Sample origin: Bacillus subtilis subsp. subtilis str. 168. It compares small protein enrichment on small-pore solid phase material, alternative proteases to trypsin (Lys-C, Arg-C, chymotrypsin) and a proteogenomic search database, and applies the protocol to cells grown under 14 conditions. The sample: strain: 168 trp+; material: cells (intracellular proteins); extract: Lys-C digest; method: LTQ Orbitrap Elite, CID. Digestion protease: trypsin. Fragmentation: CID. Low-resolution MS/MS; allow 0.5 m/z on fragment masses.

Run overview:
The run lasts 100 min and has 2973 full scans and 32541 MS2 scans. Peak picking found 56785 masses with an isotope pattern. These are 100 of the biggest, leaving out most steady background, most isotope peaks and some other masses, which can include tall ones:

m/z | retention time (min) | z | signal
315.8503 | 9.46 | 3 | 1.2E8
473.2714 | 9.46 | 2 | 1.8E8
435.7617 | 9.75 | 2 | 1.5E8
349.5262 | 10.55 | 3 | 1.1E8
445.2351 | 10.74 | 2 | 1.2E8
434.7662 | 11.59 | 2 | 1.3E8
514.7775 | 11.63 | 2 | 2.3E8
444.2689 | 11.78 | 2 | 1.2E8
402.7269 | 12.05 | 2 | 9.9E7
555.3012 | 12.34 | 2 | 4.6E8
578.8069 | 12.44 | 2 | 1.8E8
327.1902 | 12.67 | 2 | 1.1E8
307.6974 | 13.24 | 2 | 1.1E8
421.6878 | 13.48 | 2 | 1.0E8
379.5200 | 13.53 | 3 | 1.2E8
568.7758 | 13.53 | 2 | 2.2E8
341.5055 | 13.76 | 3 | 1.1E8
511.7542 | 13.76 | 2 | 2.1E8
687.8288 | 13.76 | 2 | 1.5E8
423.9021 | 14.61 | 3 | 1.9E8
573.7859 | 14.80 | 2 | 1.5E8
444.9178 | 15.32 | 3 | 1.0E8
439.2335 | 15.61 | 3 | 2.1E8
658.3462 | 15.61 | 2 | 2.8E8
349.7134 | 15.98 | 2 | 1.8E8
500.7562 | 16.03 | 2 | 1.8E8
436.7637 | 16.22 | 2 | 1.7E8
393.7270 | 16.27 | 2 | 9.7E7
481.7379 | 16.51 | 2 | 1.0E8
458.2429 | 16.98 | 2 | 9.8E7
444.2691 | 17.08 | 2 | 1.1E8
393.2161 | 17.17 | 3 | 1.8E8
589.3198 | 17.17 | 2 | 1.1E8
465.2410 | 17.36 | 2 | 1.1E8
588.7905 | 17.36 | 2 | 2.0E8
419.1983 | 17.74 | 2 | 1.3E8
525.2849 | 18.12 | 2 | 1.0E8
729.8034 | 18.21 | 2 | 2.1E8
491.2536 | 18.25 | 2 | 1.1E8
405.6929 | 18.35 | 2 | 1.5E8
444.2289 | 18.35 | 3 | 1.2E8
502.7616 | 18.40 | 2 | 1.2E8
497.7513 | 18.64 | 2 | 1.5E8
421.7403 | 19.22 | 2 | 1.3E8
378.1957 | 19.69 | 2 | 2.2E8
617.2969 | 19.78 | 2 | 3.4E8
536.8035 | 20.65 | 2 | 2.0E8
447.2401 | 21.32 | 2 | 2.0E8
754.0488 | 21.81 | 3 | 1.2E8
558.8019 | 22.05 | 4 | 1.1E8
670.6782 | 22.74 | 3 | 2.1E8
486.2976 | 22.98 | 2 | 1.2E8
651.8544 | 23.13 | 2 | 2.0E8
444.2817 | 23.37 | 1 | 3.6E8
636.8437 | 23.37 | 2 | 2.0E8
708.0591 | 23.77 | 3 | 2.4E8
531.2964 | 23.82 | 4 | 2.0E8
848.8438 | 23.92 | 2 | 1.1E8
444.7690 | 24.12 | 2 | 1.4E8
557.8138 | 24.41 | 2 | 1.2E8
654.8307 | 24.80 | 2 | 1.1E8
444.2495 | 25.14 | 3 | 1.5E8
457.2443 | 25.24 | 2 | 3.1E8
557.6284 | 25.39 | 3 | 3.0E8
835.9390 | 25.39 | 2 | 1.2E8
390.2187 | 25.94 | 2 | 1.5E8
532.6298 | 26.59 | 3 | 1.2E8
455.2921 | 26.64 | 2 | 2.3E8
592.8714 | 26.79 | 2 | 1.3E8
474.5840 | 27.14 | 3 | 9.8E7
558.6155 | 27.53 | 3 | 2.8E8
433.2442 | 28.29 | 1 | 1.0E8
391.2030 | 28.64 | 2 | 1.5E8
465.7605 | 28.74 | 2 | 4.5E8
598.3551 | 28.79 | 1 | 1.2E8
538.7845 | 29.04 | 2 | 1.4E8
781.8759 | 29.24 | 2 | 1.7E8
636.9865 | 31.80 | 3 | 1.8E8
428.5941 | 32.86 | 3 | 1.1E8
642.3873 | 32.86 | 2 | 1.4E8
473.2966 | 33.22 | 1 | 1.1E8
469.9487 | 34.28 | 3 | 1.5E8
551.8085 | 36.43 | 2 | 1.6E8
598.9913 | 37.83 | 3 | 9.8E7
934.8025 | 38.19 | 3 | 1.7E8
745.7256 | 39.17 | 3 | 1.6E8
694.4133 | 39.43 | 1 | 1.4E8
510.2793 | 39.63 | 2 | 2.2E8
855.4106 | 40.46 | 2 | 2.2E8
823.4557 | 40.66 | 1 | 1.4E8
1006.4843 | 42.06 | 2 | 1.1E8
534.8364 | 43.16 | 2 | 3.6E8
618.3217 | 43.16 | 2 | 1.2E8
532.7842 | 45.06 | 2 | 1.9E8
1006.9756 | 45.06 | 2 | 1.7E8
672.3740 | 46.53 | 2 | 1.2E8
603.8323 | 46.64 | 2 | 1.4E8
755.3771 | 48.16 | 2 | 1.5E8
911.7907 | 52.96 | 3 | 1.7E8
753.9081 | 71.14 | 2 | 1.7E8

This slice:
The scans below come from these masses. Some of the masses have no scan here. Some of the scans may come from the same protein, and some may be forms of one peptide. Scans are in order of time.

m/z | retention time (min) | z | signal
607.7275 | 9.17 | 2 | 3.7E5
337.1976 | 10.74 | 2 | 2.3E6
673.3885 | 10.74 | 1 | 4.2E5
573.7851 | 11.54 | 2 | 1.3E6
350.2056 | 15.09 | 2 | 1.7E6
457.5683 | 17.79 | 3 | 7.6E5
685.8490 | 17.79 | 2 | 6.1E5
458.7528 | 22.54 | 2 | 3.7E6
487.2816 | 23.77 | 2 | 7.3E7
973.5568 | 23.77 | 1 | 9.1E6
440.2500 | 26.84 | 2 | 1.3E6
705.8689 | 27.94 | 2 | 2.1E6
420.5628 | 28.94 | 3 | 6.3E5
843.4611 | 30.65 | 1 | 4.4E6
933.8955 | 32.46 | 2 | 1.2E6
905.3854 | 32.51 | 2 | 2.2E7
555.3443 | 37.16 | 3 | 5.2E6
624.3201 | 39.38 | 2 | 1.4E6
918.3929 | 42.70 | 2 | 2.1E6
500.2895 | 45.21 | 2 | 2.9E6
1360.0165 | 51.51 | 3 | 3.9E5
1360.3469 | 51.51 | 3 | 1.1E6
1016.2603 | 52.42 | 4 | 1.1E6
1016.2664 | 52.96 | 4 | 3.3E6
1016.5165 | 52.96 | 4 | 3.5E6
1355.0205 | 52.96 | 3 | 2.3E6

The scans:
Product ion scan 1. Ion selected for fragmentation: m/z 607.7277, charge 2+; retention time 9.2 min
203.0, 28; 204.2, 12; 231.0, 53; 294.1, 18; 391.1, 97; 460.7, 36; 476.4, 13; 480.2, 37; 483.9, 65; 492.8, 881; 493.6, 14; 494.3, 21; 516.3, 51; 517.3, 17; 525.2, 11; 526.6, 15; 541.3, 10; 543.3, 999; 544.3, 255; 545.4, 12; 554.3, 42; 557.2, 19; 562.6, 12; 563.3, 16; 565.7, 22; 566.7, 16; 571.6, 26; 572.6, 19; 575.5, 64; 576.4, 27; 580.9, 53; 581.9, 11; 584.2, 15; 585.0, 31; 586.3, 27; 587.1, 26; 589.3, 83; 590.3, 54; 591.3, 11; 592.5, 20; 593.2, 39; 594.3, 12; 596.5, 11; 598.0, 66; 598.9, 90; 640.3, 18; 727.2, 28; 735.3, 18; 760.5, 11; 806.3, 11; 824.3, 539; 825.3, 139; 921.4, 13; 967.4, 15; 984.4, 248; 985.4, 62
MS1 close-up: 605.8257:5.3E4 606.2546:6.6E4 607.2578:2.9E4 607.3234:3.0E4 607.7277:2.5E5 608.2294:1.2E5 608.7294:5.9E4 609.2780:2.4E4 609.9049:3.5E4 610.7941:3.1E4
Match: TEC[Carbamidomethyl]PSC[Carbamidomethyl]GEM[Oxidation]K
Reliability: 99%
Protein: Large ribosomal subunit protein bL32 (rpmF, O34687)
What each peak is:
  480.2 y(4)
  727.2 y(6)
  824.3 y(7)
  984.4 y(8)
  492.8 y(8)^2
  231.0 b(2)
  391.1 b(3)
  203.0 a(2)
  598.9 parent-18^2
  825.3 y(7) iso1
  985.4 y(8) iso1

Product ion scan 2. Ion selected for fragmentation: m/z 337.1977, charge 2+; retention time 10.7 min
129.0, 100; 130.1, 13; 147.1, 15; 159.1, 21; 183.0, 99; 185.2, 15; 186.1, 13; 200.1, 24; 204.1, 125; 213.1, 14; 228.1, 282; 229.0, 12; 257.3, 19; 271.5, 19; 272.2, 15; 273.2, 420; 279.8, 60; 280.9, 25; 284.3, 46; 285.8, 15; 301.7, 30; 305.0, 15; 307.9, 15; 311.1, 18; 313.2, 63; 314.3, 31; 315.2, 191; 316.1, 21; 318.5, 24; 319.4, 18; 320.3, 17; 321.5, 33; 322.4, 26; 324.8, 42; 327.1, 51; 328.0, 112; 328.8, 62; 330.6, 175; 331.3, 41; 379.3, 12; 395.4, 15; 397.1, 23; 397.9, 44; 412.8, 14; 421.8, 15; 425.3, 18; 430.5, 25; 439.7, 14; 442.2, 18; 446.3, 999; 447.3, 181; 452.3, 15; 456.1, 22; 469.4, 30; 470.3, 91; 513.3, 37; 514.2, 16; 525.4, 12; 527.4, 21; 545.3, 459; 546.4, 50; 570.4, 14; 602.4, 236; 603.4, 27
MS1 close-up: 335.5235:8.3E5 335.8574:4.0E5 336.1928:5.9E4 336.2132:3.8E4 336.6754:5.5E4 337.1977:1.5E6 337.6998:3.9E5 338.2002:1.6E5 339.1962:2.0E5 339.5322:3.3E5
Match: AGVIEGK
Reliability: 90%
Protein: Large ribosomal subunit protein uL10 (rplJ, P42923)
What each peak is:
  204.1 y(2)
  446.3 y(4)
  545.3 y(5)
  273.2 y(5)^2
  602.4 y(6)
  301.7 y(6)^2
  129.0 b(2)
  228.1 b(3)
  470.3 b(5)
  315.2 y(3)-18
  200.1 a(3)
  313.2 a(4)
  328.0 parent-18^2
  447.3 y(4) iso1
  546.4 y(5) iso1
  603.4 y(6) iso1

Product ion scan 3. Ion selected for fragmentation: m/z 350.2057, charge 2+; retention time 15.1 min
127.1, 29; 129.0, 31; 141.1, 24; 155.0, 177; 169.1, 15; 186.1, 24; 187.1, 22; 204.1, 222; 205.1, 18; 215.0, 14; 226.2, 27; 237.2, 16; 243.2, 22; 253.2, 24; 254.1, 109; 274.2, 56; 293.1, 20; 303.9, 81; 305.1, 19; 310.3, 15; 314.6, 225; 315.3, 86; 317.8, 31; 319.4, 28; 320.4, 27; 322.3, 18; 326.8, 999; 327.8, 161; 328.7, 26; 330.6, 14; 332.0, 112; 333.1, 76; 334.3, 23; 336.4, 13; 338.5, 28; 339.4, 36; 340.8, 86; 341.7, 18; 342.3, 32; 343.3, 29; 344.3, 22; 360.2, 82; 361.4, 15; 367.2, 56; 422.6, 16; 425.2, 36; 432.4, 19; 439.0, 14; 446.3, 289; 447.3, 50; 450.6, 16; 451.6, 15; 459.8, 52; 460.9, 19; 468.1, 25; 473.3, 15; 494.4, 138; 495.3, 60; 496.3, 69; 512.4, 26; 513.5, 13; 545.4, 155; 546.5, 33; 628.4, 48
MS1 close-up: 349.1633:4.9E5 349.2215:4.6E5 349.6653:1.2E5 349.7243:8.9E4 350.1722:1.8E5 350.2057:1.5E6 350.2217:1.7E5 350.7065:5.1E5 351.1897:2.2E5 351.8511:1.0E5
Match: unassigned

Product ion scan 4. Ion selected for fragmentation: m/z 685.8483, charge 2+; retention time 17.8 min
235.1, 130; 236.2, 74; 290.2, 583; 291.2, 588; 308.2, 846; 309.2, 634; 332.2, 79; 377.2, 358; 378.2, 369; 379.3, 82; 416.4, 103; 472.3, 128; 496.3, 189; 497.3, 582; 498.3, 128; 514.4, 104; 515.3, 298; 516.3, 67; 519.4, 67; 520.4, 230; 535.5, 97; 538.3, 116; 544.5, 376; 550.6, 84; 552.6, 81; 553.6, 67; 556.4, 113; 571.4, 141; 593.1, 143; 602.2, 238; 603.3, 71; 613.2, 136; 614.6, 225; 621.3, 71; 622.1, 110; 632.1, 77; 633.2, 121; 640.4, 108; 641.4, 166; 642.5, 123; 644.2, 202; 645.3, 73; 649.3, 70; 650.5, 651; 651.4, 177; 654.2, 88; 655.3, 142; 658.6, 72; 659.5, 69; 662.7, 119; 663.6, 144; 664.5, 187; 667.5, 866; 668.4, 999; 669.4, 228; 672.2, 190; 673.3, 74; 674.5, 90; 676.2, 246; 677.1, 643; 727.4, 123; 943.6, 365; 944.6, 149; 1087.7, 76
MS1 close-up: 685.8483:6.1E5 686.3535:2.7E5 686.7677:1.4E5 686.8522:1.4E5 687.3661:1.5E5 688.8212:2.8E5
Match: APDGSPSDVERIK
Reliability: 99%
Protein: Sulfite reductase [NADPH] hemoprotein beta-component (cysI, O32213)
What each peak is:
  416.4 y(3)
  644.2 y(5)
  943.6 y(8)
  472.3 y(8)^2
  1087.7 y(10)
  544.5 y(10)^2
  650.5 y(12)^2
  727.4 b(8)
  556.4 b(11)^2
  677.1 parent-18^2
  645.3 y(5) iso1
  944.6 y(8) iso1

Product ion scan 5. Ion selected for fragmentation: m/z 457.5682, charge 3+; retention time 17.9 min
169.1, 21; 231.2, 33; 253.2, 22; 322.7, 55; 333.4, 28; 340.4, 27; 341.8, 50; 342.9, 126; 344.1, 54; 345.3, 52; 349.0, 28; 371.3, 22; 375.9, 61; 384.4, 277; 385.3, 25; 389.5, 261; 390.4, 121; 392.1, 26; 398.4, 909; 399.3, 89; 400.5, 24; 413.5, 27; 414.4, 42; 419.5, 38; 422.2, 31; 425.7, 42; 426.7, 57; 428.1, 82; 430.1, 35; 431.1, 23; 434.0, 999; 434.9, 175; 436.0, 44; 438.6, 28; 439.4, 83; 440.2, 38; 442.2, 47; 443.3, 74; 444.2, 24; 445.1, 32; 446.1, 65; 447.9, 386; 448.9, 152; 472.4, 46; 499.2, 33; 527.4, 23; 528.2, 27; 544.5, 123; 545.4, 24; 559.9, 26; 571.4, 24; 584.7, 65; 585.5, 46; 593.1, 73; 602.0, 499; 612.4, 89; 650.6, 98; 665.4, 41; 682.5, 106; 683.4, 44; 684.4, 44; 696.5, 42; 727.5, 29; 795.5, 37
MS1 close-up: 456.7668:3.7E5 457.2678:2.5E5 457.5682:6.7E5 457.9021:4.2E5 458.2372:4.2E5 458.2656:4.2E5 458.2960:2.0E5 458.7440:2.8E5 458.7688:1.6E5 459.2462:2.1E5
Match: APDGSPSDVERIK
Reliability: 99%
Protein: Sulfite reductase [NADPH] hemoprotein beta-component (cysI, O32213)
What each peak is:
  544.5 y(10)^2
  602.0 y(11)^2
  650.6 y(12)^2
  434.0 y(12)^3
  169.1 b(2)
  428.1 b(5)
  612.4 b(7)
  398.4 y(3)-18
  399.3 y(3)-18 iso1

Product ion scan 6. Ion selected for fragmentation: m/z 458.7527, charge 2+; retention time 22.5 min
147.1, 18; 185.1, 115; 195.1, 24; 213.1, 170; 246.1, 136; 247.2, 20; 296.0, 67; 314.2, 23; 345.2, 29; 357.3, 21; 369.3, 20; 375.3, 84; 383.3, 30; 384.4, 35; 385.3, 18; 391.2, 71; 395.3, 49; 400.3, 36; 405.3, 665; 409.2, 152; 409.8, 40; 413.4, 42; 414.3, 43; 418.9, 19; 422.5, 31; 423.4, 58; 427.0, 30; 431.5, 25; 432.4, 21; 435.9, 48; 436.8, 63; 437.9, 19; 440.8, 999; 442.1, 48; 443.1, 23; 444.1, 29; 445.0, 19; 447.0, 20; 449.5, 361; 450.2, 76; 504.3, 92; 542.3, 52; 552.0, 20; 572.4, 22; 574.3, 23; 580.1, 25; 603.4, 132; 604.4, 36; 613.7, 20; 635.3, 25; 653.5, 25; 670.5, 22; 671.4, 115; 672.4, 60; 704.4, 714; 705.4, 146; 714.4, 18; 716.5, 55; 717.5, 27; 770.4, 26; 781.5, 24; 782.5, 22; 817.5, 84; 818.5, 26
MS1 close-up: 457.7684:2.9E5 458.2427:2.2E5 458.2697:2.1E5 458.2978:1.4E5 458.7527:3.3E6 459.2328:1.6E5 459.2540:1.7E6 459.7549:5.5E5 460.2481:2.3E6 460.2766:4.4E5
Match: no confident match

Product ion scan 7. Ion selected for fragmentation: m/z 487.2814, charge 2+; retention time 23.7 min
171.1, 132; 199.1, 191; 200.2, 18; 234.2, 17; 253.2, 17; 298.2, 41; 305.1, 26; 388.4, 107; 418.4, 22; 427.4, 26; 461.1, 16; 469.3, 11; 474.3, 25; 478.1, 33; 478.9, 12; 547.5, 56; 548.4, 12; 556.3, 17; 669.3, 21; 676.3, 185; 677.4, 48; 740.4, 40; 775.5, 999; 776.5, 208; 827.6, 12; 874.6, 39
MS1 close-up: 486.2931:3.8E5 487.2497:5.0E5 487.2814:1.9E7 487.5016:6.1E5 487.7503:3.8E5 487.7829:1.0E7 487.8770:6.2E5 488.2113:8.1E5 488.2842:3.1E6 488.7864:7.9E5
Match: VVVEEIASK
Reliability: 99%
Protein: Large ribosomal subunit protein uL10 (rplJ, P42923)
What each peak is:
  234.2 y(2)
  305.1 y(3)
  418.4 y(4)
  547.5 y(5)
  676.3 y(6)
  775.5 y(7)
  388.4 y(7)^2
  874.6 y(8)
  199.1 b(2)
  298.2 b(3)
  427.4 b(4)
  556.3 b(5)
  669.3 b(6)
  740.4 b(7)
  827.6 b(8)
  171.1 a(2)
  548.4 y(5) iso1
  677.4 y(6) iso1
  776.5 y(7) iso1

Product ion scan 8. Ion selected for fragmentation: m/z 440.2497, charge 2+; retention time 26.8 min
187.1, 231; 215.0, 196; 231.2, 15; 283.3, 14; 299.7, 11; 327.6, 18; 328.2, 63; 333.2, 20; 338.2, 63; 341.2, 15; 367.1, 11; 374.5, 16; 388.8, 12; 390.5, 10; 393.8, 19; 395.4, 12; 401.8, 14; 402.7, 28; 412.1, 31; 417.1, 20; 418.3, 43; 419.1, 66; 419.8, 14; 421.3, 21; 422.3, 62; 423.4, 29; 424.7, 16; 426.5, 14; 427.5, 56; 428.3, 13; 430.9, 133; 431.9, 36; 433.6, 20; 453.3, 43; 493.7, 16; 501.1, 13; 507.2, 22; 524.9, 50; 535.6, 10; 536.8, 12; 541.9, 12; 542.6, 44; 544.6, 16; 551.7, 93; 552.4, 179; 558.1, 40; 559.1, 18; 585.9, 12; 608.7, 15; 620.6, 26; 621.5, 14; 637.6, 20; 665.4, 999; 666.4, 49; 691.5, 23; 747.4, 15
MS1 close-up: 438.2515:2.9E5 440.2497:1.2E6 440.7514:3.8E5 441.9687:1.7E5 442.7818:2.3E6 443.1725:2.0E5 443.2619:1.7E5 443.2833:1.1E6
Match: TIIVDYR
Reliability: 95%
Protein: Large ribosomal subunit protein uL10 (rplJ, P42923)
What each peak is:
  338.2 y(2)
  453.3 y(3)
  552.4 y(4)
  665.4 y(5)
  215.0 b(2)
  328.2 b(3)
  187.1 a(2)
  430.9 parent-18^2
  666.4 y(5) iso1

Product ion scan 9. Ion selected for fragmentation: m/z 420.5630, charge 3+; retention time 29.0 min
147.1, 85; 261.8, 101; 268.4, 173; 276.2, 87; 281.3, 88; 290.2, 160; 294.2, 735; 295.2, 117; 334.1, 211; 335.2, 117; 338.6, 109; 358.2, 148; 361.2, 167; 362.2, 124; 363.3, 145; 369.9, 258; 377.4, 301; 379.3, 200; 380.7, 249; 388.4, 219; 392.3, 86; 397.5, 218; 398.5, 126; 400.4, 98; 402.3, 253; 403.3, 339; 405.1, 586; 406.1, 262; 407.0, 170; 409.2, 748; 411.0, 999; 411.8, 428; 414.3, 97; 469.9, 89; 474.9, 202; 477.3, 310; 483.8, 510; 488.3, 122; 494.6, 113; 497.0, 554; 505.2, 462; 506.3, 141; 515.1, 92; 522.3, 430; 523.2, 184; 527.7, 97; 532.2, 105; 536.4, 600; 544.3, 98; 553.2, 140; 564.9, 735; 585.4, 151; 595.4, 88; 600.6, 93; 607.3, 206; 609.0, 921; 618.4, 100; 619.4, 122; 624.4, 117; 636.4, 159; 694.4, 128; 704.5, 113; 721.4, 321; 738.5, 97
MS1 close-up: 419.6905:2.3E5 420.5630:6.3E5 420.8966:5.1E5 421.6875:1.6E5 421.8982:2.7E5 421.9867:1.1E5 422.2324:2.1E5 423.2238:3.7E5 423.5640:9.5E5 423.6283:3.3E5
Match: [Delta:H(2)C(2)]-QLREANVEFK
Reliability: 75%
Protein: Large ribosomal subunit protein uL10 (rplJ, P42923), if the peptide is right
What each peak is:
  147.1 y(1)
  294.2 y(2)
  522.3 y(4)
  636.4 y(5)
  497.0 y(8)^2
  624.4 b(5)
  738.5 b(6)
  369.9 b(6)^2
  483.8 b(8)^2
  276.2 y(2)-18
  553.2 b(4) or y(9)^2
  523.2 y(4) iso1

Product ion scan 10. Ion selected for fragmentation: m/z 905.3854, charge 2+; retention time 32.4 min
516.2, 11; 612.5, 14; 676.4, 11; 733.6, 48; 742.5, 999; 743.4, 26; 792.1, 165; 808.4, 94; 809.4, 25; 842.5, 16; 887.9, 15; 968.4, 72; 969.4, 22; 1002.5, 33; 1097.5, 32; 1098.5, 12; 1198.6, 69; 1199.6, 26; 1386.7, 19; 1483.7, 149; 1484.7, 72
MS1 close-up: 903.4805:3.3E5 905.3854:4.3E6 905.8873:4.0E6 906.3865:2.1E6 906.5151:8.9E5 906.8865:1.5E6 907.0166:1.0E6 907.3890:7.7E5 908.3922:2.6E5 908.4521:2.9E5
Match: LNVPGMTEC[Carbamidomethyl]PSC[Carbamidomethyl]GEMK
Reliability: 90%
Protein: Large ribosomal subunit protein bL32 (rpmF, O34687)
What each peak is:
  808.4 y(7)
  968.4 y(8)
  1097.5 y(9)
  1198.6 y(10)
  1483.7 y(13)
  742.5 y(13)^2
  792.1 y(14)^2
  612.5 b(6)
  842.5 b(8)
  1002.5 b(9)
  733.6 y(13)-18^2
  809.4 y(7) iso1
  969.4 y(8) iso1
  1098.5 y(9) iso1
  1199.6 y(10) iso1
  1484.7 y(13) iso1

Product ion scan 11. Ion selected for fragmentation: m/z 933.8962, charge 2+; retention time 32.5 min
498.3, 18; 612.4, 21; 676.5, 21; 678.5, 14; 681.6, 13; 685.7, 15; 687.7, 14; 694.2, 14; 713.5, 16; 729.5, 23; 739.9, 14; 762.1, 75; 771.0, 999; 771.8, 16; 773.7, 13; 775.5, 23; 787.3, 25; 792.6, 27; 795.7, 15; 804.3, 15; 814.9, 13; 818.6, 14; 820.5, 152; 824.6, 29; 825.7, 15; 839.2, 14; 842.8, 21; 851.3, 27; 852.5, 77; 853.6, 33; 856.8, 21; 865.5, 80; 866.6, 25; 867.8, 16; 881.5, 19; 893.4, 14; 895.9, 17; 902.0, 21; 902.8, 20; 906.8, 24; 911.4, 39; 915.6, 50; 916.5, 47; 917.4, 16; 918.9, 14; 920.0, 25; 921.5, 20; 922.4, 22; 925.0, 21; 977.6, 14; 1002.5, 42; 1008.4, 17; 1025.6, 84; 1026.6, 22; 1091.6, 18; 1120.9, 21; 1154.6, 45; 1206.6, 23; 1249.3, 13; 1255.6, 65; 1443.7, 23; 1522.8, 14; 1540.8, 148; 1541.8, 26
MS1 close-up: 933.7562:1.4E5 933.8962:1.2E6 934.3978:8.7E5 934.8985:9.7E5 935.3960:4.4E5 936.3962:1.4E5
Match: LNVPGMTEC[Carbamidomethyl]PSC[Carbamidomethyl]GE[Carbamidomethyl]MK
Reliability: 40%
Could also be: LNVPGMTEC[Carbamidomethyl]PSC[Carbamidomethyl]GEM[Carbamidomethyl]K (30%)
Protein: Large ribosomal subunit protein bL32 (rpmF, O34687), if the peptide is right
What each peak is, taking the likeliest candidate:
  865.5 y(7)
  1025.6 y(8)
  1154.6 y(9)
  1255.6 y(10)
  1443.7 y(12)
  1540.8 y(13)
  771.0 y(13)^2
  820.5 y(14)^2
  612.4 b(6)
  1002.5 b(9)
  824.6 b(8)-18
  925.0 parent-18^2
  825.7 b(8)-18 iso1
  866.6 y(7) iso1
  1026.6 y(8) iso1
  1541.8 y(13) iso1

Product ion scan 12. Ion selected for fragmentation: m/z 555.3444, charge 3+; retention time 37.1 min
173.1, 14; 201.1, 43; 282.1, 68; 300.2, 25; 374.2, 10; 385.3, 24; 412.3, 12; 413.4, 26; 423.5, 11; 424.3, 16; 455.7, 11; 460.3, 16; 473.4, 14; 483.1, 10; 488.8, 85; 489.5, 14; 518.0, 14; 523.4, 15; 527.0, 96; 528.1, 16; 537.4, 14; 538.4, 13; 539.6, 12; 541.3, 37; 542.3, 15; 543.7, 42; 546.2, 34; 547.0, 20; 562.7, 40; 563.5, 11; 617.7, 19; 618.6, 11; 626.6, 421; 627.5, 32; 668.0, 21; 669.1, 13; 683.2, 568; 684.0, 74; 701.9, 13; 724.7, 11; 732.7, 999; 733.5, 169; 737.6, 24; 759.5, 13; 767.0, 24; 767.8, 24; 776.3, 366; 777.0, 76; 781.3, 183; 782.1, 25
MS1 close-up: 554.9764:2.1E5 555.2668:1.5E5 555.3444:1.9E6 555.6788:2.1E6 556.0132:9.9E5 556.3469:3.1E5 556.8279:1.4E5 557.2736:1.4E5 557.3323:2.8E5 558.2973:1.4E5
Match: LSVLQAPVRNLALAAK
Reliability: 99%
Protein: Large ribosomal subunit protein uL10 (rplJ, P42923)
What each peak is:
  527.0 y(10)^2
  562.7 y(11)^2
  626.6 y(12)^2
  683.2 y(13)^2
  732.7 y(14)^2
  488.8 y(14)^3
  776.3 y(15)^2
  300.2 b(3)
  413.4 b(4)
  541.3 b(5)
  767.0 y(15)-18^2
  282.1 b(3)-18
  542.3 b(5) iso1

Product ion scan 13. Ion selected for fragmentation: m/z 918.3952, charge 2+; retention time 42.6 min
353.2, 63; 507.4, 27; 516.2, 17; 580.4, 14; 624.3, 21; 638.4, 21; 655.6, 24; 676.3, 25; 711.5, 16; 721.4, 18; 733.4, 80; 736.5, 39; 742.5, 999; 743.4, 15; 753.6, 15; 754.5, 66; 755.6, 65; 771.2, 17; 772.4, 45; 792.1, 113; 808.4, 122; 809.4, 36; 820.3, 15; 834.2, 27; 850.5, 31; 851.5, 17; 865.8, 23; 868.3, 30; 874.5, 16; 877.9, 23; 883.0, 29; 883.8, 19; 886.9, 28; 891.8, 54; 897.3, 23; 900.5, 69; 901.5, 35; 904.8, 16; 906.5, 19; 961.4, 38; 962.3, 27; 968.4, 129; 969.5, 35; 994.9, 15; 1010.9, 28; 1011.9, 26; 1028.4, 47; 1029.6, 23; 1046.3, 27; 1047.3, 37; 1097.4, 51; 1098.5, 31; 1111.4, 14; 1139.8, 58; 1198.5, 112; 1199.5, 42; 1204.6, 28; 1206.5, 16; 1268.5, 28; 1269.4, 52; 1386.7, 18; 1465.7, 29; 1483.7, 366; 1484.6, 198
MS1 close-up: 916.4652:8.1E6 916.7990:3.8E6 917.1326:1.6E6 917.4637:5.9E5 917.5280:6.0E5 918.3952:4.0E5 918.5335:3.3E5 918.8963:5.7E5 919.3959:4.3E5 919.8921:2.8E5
Compared with scan 10, this peptide measures about 26.02 Da heavier. Recurring here: scan 10's y(7), y(8), y(9), y(10), y(13), y(13)^2 and y(14)^2. Moved by the same mass: scan 10's b(6) to 638.4, b(8) to 868.3, b(9) to 1028.4.
Match: [Delta:H(2)C(2)]-LNVPGMTEC[Carbamidomethyl]PSC[Carbamidomethyl]GEMK
Reliability: 85%
Protein: Large ribosomal subunit protein bL32 (rpmF, O34687)
What each peak is:
  624.3 y(5)
  808.4 y(7)
  968.4 y(8)
  1097.4 y(9)
  1198.5 y(10)
  1483.7 y(13)
  742.5 y(13)^2
  792.1 y(14)^2
  353.2 b(3)
  507.4 b(5)
  638.4 b(6)
  868.3 b(8)
  1028.4 b(9)
  1465.7 y(13)-18
  850.5 b(8)-18
  809.4 y(7) iso1
  969.5 y(8) iso1
  1029.6 b(9) iso1
  1098.5 y(9) iso1
  1199.5 y(10) iso1
  1484.6 y(13) iso1

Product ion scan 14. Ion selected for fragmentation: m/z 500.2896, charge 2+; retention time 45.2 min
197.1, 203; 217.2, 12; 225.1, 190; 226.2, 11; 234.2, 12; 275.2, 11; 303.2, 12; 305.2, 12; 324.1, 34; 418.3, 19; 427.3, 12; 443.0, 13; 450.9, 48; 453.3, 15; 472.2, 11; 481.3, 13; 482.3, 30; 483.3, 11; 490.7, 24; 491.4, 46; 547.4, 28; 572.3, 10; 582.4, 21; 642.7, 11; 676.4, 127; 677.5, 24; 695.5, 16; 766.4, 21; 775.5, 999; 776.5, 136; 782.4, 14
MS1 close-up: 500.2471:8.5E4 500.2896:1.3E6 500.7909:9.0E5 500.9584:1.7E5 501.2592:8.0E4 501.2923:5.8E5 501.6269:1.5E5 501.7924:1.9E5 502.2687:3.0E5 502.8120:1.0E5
Match: [Delta:H(2)C(2)]-VVVEEIASK
Reliability: 45%
Protein: Large ribosomal subunit protein uL10 (rplJ, P42923), if the peptide is right
What each peak is:
  234.2 y(2)
  305.2 y(3)
  547.4 y(5)
  676.4 y(6)
  775.5 y(7)
  225.1 b(2)
  453.3 b(4)
  582.4 b(5)
  695.5 b(6)
  766.4 b(7)
  197.1 a(2)
  491.4 parent-18^2
  776.5 y(7) iso1

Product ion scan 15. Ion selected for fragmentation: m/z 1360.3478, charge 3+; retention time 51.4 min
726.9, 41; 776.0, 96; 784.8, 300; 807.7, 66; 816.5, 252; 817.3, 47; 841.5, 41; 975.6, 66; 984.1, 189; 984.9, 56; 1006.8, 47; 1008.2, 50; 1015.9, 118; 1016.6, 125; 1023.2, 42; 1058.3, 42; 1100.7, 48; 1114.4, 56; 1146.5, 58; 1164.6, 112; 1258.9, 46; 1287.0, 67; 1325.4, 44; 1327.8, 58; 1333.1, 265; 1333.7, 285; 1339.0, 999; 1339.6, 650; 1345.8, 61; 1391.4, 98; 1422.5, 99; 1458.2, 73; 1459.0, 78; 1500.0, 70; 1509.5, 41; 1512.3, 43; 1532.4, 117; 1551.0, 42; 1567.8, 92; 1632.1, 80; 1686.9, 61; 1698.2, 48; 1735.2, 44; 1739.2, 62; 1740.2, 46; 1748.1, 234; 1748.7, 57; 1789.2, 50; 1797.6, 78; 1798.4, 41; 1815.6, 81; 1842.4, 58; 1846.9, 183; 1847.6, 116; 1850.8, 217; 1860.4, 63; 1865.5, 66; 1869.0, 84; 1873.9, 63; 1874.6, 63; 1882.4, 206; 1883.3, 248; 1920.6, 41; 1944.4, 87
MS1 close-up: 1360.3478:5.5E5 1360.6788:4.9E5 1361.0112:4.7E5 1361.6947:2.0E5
Match: NTM[Oxidation]TRRAVEQAELN[Deamidated]GLNDFLTGPNAIAFSTEDVVAPAK as its M+1 isotope
Reliability: 75%
Protein: Large ribosomal subunit protein uL10 (rplJ, P42923), if the peptide is right
What each peak is:
  1016.6 y(10)
  1686.9 y(17)
  776.0 b(6)
  816.5 b(14)^2
  1422.5 b(26)^2
  1458.2 b(27)^2
  1748.1 b(32)^2
  1846.9 b(34)^2
  1882.4 b(35)^2
  1058.3 b(9)-17

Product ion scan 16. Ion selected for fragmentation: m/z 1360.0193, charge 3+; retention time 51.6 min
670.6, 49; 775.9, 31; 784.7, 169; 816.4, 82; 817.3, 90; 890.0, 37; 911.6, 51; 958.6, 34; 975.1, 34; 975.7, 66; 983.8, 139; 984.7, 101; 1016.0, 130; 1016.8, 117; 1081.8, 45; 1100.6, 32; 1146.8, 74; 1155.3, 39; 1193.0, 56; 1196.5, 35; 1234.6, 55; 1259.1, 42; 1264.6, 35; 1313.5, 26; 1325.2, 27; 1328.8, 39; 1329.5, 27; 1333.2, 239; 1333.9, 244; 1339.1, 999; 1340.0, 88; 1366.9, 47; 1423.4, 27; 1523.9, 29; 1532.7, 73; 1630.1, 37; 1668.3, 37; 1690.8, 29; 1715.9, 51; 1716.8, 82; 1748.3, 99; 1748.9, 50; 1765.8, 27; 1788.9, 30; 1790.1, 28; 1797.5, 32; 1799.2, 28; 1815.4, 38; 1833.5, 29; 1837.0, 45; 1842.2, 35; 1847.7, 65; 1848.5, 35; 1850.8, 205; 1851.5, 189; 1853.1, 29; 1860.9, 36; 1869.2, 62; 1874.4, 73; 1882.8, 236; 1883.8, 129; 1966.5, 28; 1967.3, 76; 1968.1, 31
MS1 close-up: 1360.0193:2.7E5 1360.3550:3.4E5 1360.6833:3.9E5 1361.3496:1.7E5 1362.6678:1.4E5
Match: NTM[Oxidation]TRRAVEQAELN[Deamidated]GLNDFLTGPNAIAFSTEDVVAPAK
Reliability: 65%
Could also be: NTM[Oxidation]TRRAVEQ[Deamidated]AELNGLNDFLTGPNAIAFSTEDVVAPAK (10%); N[Deamidated]TM[Oxidation]TRRAVEQAELNGLNDFLTGPNAIAFSTEDVVAPAK (10%)
Protein: Large ribosomal subunit protein uL10 (rplJ, P42923)
What each peak is, taking the likeliest candidate:
  1234.6 y(12)
  1532.7 y(15)
  816.4 b(14)^2
  958.6 b(17)^2
  1196.5 b(21)^2
  817.3 b(22)^3
  1748.3 b(32)^2
  1797.5 b(33)^2
  1882.8 b(35)^2
  1966.5 b(37)^2
  911.6 y(9)-18

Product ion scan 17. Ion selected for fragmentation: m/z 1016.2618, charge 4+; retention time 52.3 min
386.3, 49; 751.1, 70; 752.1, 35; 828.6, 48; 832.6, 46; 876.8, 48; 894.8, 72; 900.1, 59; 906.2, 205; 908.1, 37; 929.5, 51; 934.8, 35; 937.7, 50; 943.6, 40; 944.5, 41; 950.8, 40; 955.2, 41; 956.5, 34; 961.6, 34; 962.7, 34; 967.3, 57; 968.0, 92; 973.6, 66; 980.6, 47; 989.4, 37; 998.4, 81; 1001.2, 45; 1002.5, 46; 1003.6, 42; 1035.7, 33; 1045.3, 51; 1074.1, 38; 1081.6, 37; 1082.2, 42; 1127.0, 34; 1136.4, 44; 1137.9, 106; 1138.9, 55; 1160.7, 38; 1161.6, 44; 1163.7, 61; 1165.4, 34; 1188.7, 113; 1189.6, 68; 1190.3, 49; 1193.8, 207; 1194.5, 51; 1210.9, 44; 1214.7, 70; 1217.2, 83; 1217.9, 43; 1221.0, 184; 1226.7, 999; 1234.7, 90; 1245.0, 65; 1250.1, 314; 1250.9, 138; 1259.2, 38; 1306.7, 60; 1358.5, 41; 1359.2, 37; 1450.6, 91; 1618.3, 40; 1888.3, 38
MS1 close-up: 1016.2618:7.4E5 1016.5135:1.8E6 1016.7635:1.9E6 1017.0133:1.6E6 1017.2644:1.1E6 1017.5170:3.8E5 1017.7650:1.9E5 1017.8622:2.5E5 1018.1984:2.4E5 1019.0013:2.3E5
Match: NTMTRRAVEQAELN[Deamidated]GLNDFLTGPNAIAFSTEDVVAPAK
Reliability: 25%
Protein: Large ribosomal subunit protein uL10 (rplJ, P42923), if the peptide is right
What each peak is:
  386.3 y(4)
  828.6 y(8)
  929.5 y(9)
  1163.7 y(11)
  1234.7 y(12)
  751.1 b(13)^2
  1081.6 b(19)^2
  1137.9 b(20)^2
  1188.7 b(21)^2
  1217.2 b(22)^2
  1358.5 b(25)^2
  906.2 b(25)^3
  1450.6 b(27)^2
  1226.7 b(34)^3
  1250.1 b(35)^3
  998.4 y(10)-18

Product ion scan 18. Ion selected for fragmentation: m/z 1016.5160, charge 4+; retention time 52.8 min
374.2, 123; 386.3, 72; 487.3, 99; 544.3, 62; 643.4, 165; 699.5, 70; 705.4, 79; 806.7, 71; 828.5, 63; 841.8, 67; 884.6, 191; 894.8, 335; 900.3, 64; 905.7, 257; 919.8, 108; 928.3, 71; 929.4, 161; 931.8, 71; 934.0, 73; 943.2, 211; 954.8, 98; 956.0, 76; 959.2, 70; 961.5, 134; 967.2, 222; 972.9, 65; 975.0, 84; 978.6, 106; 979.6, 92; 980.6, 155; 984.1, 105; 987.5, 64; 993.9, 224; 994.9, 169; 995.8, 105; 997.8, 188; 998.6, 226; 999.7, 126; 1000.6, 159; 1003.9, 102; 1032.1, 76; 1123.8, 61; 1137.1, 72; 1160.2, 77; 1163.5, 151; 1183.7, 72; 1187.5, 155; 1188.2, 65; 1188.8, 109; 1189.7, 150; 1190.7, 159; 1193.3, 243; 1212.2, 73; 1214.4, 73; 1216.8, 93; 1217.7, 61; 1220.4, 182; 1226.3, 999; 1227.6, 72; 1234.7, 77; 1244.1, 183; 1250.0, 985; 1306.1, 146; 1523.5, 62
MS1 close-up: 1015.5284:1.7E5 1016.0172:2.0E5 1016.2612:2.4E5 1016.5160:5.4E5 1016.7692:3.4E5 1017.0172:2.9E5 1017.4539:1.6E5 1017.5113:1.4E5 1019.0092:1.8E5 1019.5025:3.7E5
Match: NTMTRRAVEQAELNGLNDFLTGPNAIAFSTEDVVAPAK as its M+2 isotope
Reliability: 60%
Could also be: NTMTRRAVEQAELN[Deamidated]GLNDFLTGPNAIAFSTEDVVAPAK as its M+1 isotope (15%); NTMTRRAVEQAELNGLNDFLTGPN[Deamidated]AIAFSTEDVVAPAK as its M+1 isotope (10%)
Protein: Large ribosomal subunit protein uL10 (rplJ, P42923)
What each peak is, taking the likeliest candidate:
  386.3 y(4)
  699.5 y(7)
  828.5 y(8)
  929.4 y(9)
  1163.5 y(11)
  1234.7 y(12)
  894.8 y(18)^2
  1187.5 b(10)
  1188.2 b(21)^2
  1216.8 b(22)^2
  905.7 b(25)^3
  943.2 b(26)^3
  1523.5 b(28)^2
  1226.3 b(34)^3
  1250.0 b(35)^3

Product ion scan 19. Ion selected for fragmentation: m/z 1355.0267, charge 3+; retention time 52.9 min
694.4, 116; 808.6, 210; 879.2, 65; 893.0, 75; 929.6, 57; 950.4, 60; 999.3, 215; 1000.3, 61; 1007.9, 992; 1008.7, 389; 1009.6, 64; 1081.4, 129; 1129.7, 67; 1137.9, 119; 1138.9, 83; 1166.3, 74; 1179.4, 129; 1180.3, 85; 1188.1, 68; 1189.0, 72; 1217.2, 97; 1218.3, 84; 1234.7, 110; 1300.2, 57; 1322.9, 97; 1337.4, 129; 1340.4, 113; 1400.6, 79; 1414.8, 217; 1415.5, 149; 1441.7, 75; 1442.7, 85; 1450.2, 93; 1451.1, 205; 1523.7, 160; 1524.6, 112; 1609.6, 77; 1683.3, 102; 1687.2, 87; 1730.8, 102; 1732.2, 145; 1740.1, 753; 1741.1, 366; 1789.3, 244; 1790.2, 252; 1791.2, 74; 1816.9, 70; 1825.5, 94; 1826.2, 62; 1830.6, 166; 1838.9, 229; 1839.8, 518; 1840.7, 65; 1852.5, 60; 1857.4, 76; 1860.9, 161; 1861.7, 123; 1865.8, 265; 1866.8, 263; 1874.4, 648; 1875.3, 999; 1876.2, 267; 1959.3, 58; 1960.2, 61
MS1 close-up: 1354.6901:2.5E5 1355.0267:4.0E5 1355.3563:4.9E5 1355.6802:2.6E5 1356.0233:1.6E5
Match: NTMTRRAVEQAELN[Deamidated]GLNDFLTGPNAIAFSTEDVVAPAK as its M+1 isotope
Reliability: 80%
Could also be: NTMTRRAVEQAELNGLN[Deamidated]DFLTGPNAIAFSTEDVVAPAK as its M+1 isotope (5%)
Protein: Large ribosomal subunit protein uL10 (rplJ, P42923)
What each peak is, taking the likeliest candidate:
  929.6 y(9)
  1234.7 y(12)
  694.4 b(12)^2
  808.6 b(14)^2
  950.4 b(17)^2
  1007.9 b(18)^2
  1081.4 b(19)^2
  1137.9 b(20)^2
  1189.0 b(21)^2
  1217.2 b(22)^2
  1322.9 b(24)^2
  1414.8 b(26)^2
  1450.2 b(27)^2
  1523.7 b(28)^2
  1740.1 b(32)^2
  1789.3 b(33)^2
  1838.9 b(34)^2
  1874.4 b(35)^2
  1400.6 y(14)-18
  1730.8 b(32)-18^2

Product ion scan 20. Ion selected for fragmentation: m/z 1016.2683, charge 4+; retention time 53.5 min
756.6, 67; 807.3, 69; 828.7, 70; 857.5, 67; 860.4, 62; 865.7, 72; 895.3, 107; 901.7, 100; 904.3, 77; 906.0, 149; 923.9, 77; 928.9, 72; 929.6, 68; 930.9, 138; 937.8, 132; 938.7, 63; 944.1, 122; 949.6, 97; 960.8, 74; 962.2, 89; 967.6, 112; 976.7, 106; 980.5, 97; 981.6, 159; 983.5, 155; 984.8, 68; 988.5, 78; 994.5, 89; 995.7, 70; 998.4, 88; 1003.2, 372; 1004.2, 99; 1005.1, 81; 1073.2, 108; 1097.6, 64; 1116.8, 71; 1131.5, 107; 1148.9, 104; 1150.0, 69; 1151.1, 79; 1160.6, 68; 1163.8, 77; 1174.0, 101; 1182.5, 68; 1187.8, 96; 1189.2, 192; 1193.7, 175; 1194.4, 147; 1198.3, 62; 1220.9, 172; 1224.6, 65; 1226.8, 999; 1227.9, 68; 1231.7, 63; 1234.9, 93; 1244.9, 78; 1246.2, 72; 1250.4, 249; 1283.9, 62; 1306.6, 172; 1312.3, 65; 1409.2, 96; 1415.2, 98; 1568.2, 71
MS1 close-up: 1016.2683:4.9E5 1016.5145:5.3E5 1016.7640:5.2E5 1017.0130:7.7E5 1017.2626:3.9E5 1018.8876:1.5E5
Match: no peptide assigned

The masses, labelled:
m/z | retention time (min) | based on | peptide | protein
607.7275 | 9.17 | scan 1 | TEC[Carbamidomethyl]PSC[Carbamidomethyl]GEM[Oxidation]K | rpmF
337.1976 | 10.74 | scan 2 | AGVIEGK | rplJ
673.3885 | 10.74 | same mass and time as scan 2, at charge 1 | AGVIEGK | rplJ
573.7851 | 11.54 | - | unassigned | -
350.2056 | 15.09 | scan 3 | unassigned | -
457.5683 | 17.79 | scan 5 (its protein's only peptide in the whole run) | APDGSPSDVERIK | cysI (rests on one peptide)
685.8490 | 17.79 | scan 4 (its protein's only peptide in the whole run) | APDGSPSDVERIK | cysI (rests on one peptide)
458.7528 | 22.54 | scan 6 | unassigned | -
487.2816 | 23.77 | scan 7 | VVVEEIASK | rplJ
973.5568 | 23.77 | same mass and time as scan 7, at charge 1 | VVVEEIASK | rplJ
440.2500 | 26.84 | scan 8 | TIIVDYR | rplJ
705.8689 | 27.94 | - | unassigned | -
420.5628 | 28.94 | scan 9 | [Delta:H(2)C(2)]-QLREANVEFK (uncertain) | rplJ, if the peptide is right
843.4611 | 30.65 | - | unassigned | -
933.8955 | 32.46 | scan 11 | LNVPGMTEC[Carbamidomethyl]PSC[Carbamidomethyl]GE[Carbamidomethyl]MK (only a guess) | rpmF, if the peptide is right
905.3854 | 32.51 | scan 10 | LNVPGMTEC[Carbamidomethyl]PSC[Carbamidomethyl]GEMK | rpmF
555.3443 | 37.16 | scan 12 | LSVLQAPVRNLALAAK | rplJ
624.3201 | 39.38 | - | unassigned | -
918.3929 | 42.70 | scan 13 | [Delta:H(2)C(2)]-LNVPGMTEC[Carbamidomethyl]PSC[Carbamidomethyl]GEMK | rpmF
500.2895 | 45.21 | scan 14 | [Delta:H(2)C(2)]-VVVEEIASK (only a guess) | rplJ, if the peptide is right
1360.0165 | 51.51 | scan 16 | NTM[Oxidation]TRRAVEQAELN[Deamidated]GLNDFLTGPNAIAFSTEDVVAPAK (site uncertain) | rplJ
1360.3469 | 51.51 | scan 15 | NTM[Oxidation]TRRAVEQAELN[Deamidated]GLNDFLTGPNAIAFSTEDVVAPAK as its M+1 isotope (uncertain) | rplJ, if the peptide is right
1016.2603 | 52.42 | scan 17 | NTMTRRAVEQAELN[Deamidated]GLNDFLTGPNAIAFSTEDVVAPAK (only a guess) | rplJ, if the peptide is right
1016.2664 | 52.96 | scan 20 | unassigned | -
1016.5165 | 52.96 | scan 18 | NTMTRRAVEQAELNGLNDFLTGPNAIAFSTEDVVAPAK as its M+2 isotope (uncertain) | rplJ
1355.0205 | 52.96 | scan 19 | NTMTRRAVEQAELN[Deamidated]GLNDFLTGPNAIAFSTEDVVAPAK as its M+1 isotope (uncertain) | rplJ

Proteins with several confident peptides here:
- Scans 1, 10 and 13: 2 peptides of Large ribosomal subunit protein bL32 (rpmF, O34687). These scans cover residues 22-37 of its 59 residues. Scan 11 may belong here too.
- Scans 2, 7, 8, 12, 16, 18 and 19: 5 peptides of Large ribosomal subunit protein uL10 (rplJ, P42923). These scans cover residues 10-18, 25-31, 57-94, 110-116 and 140-155 of its 166 residues. Scans 9, 14, 15 and 17 may belong here too.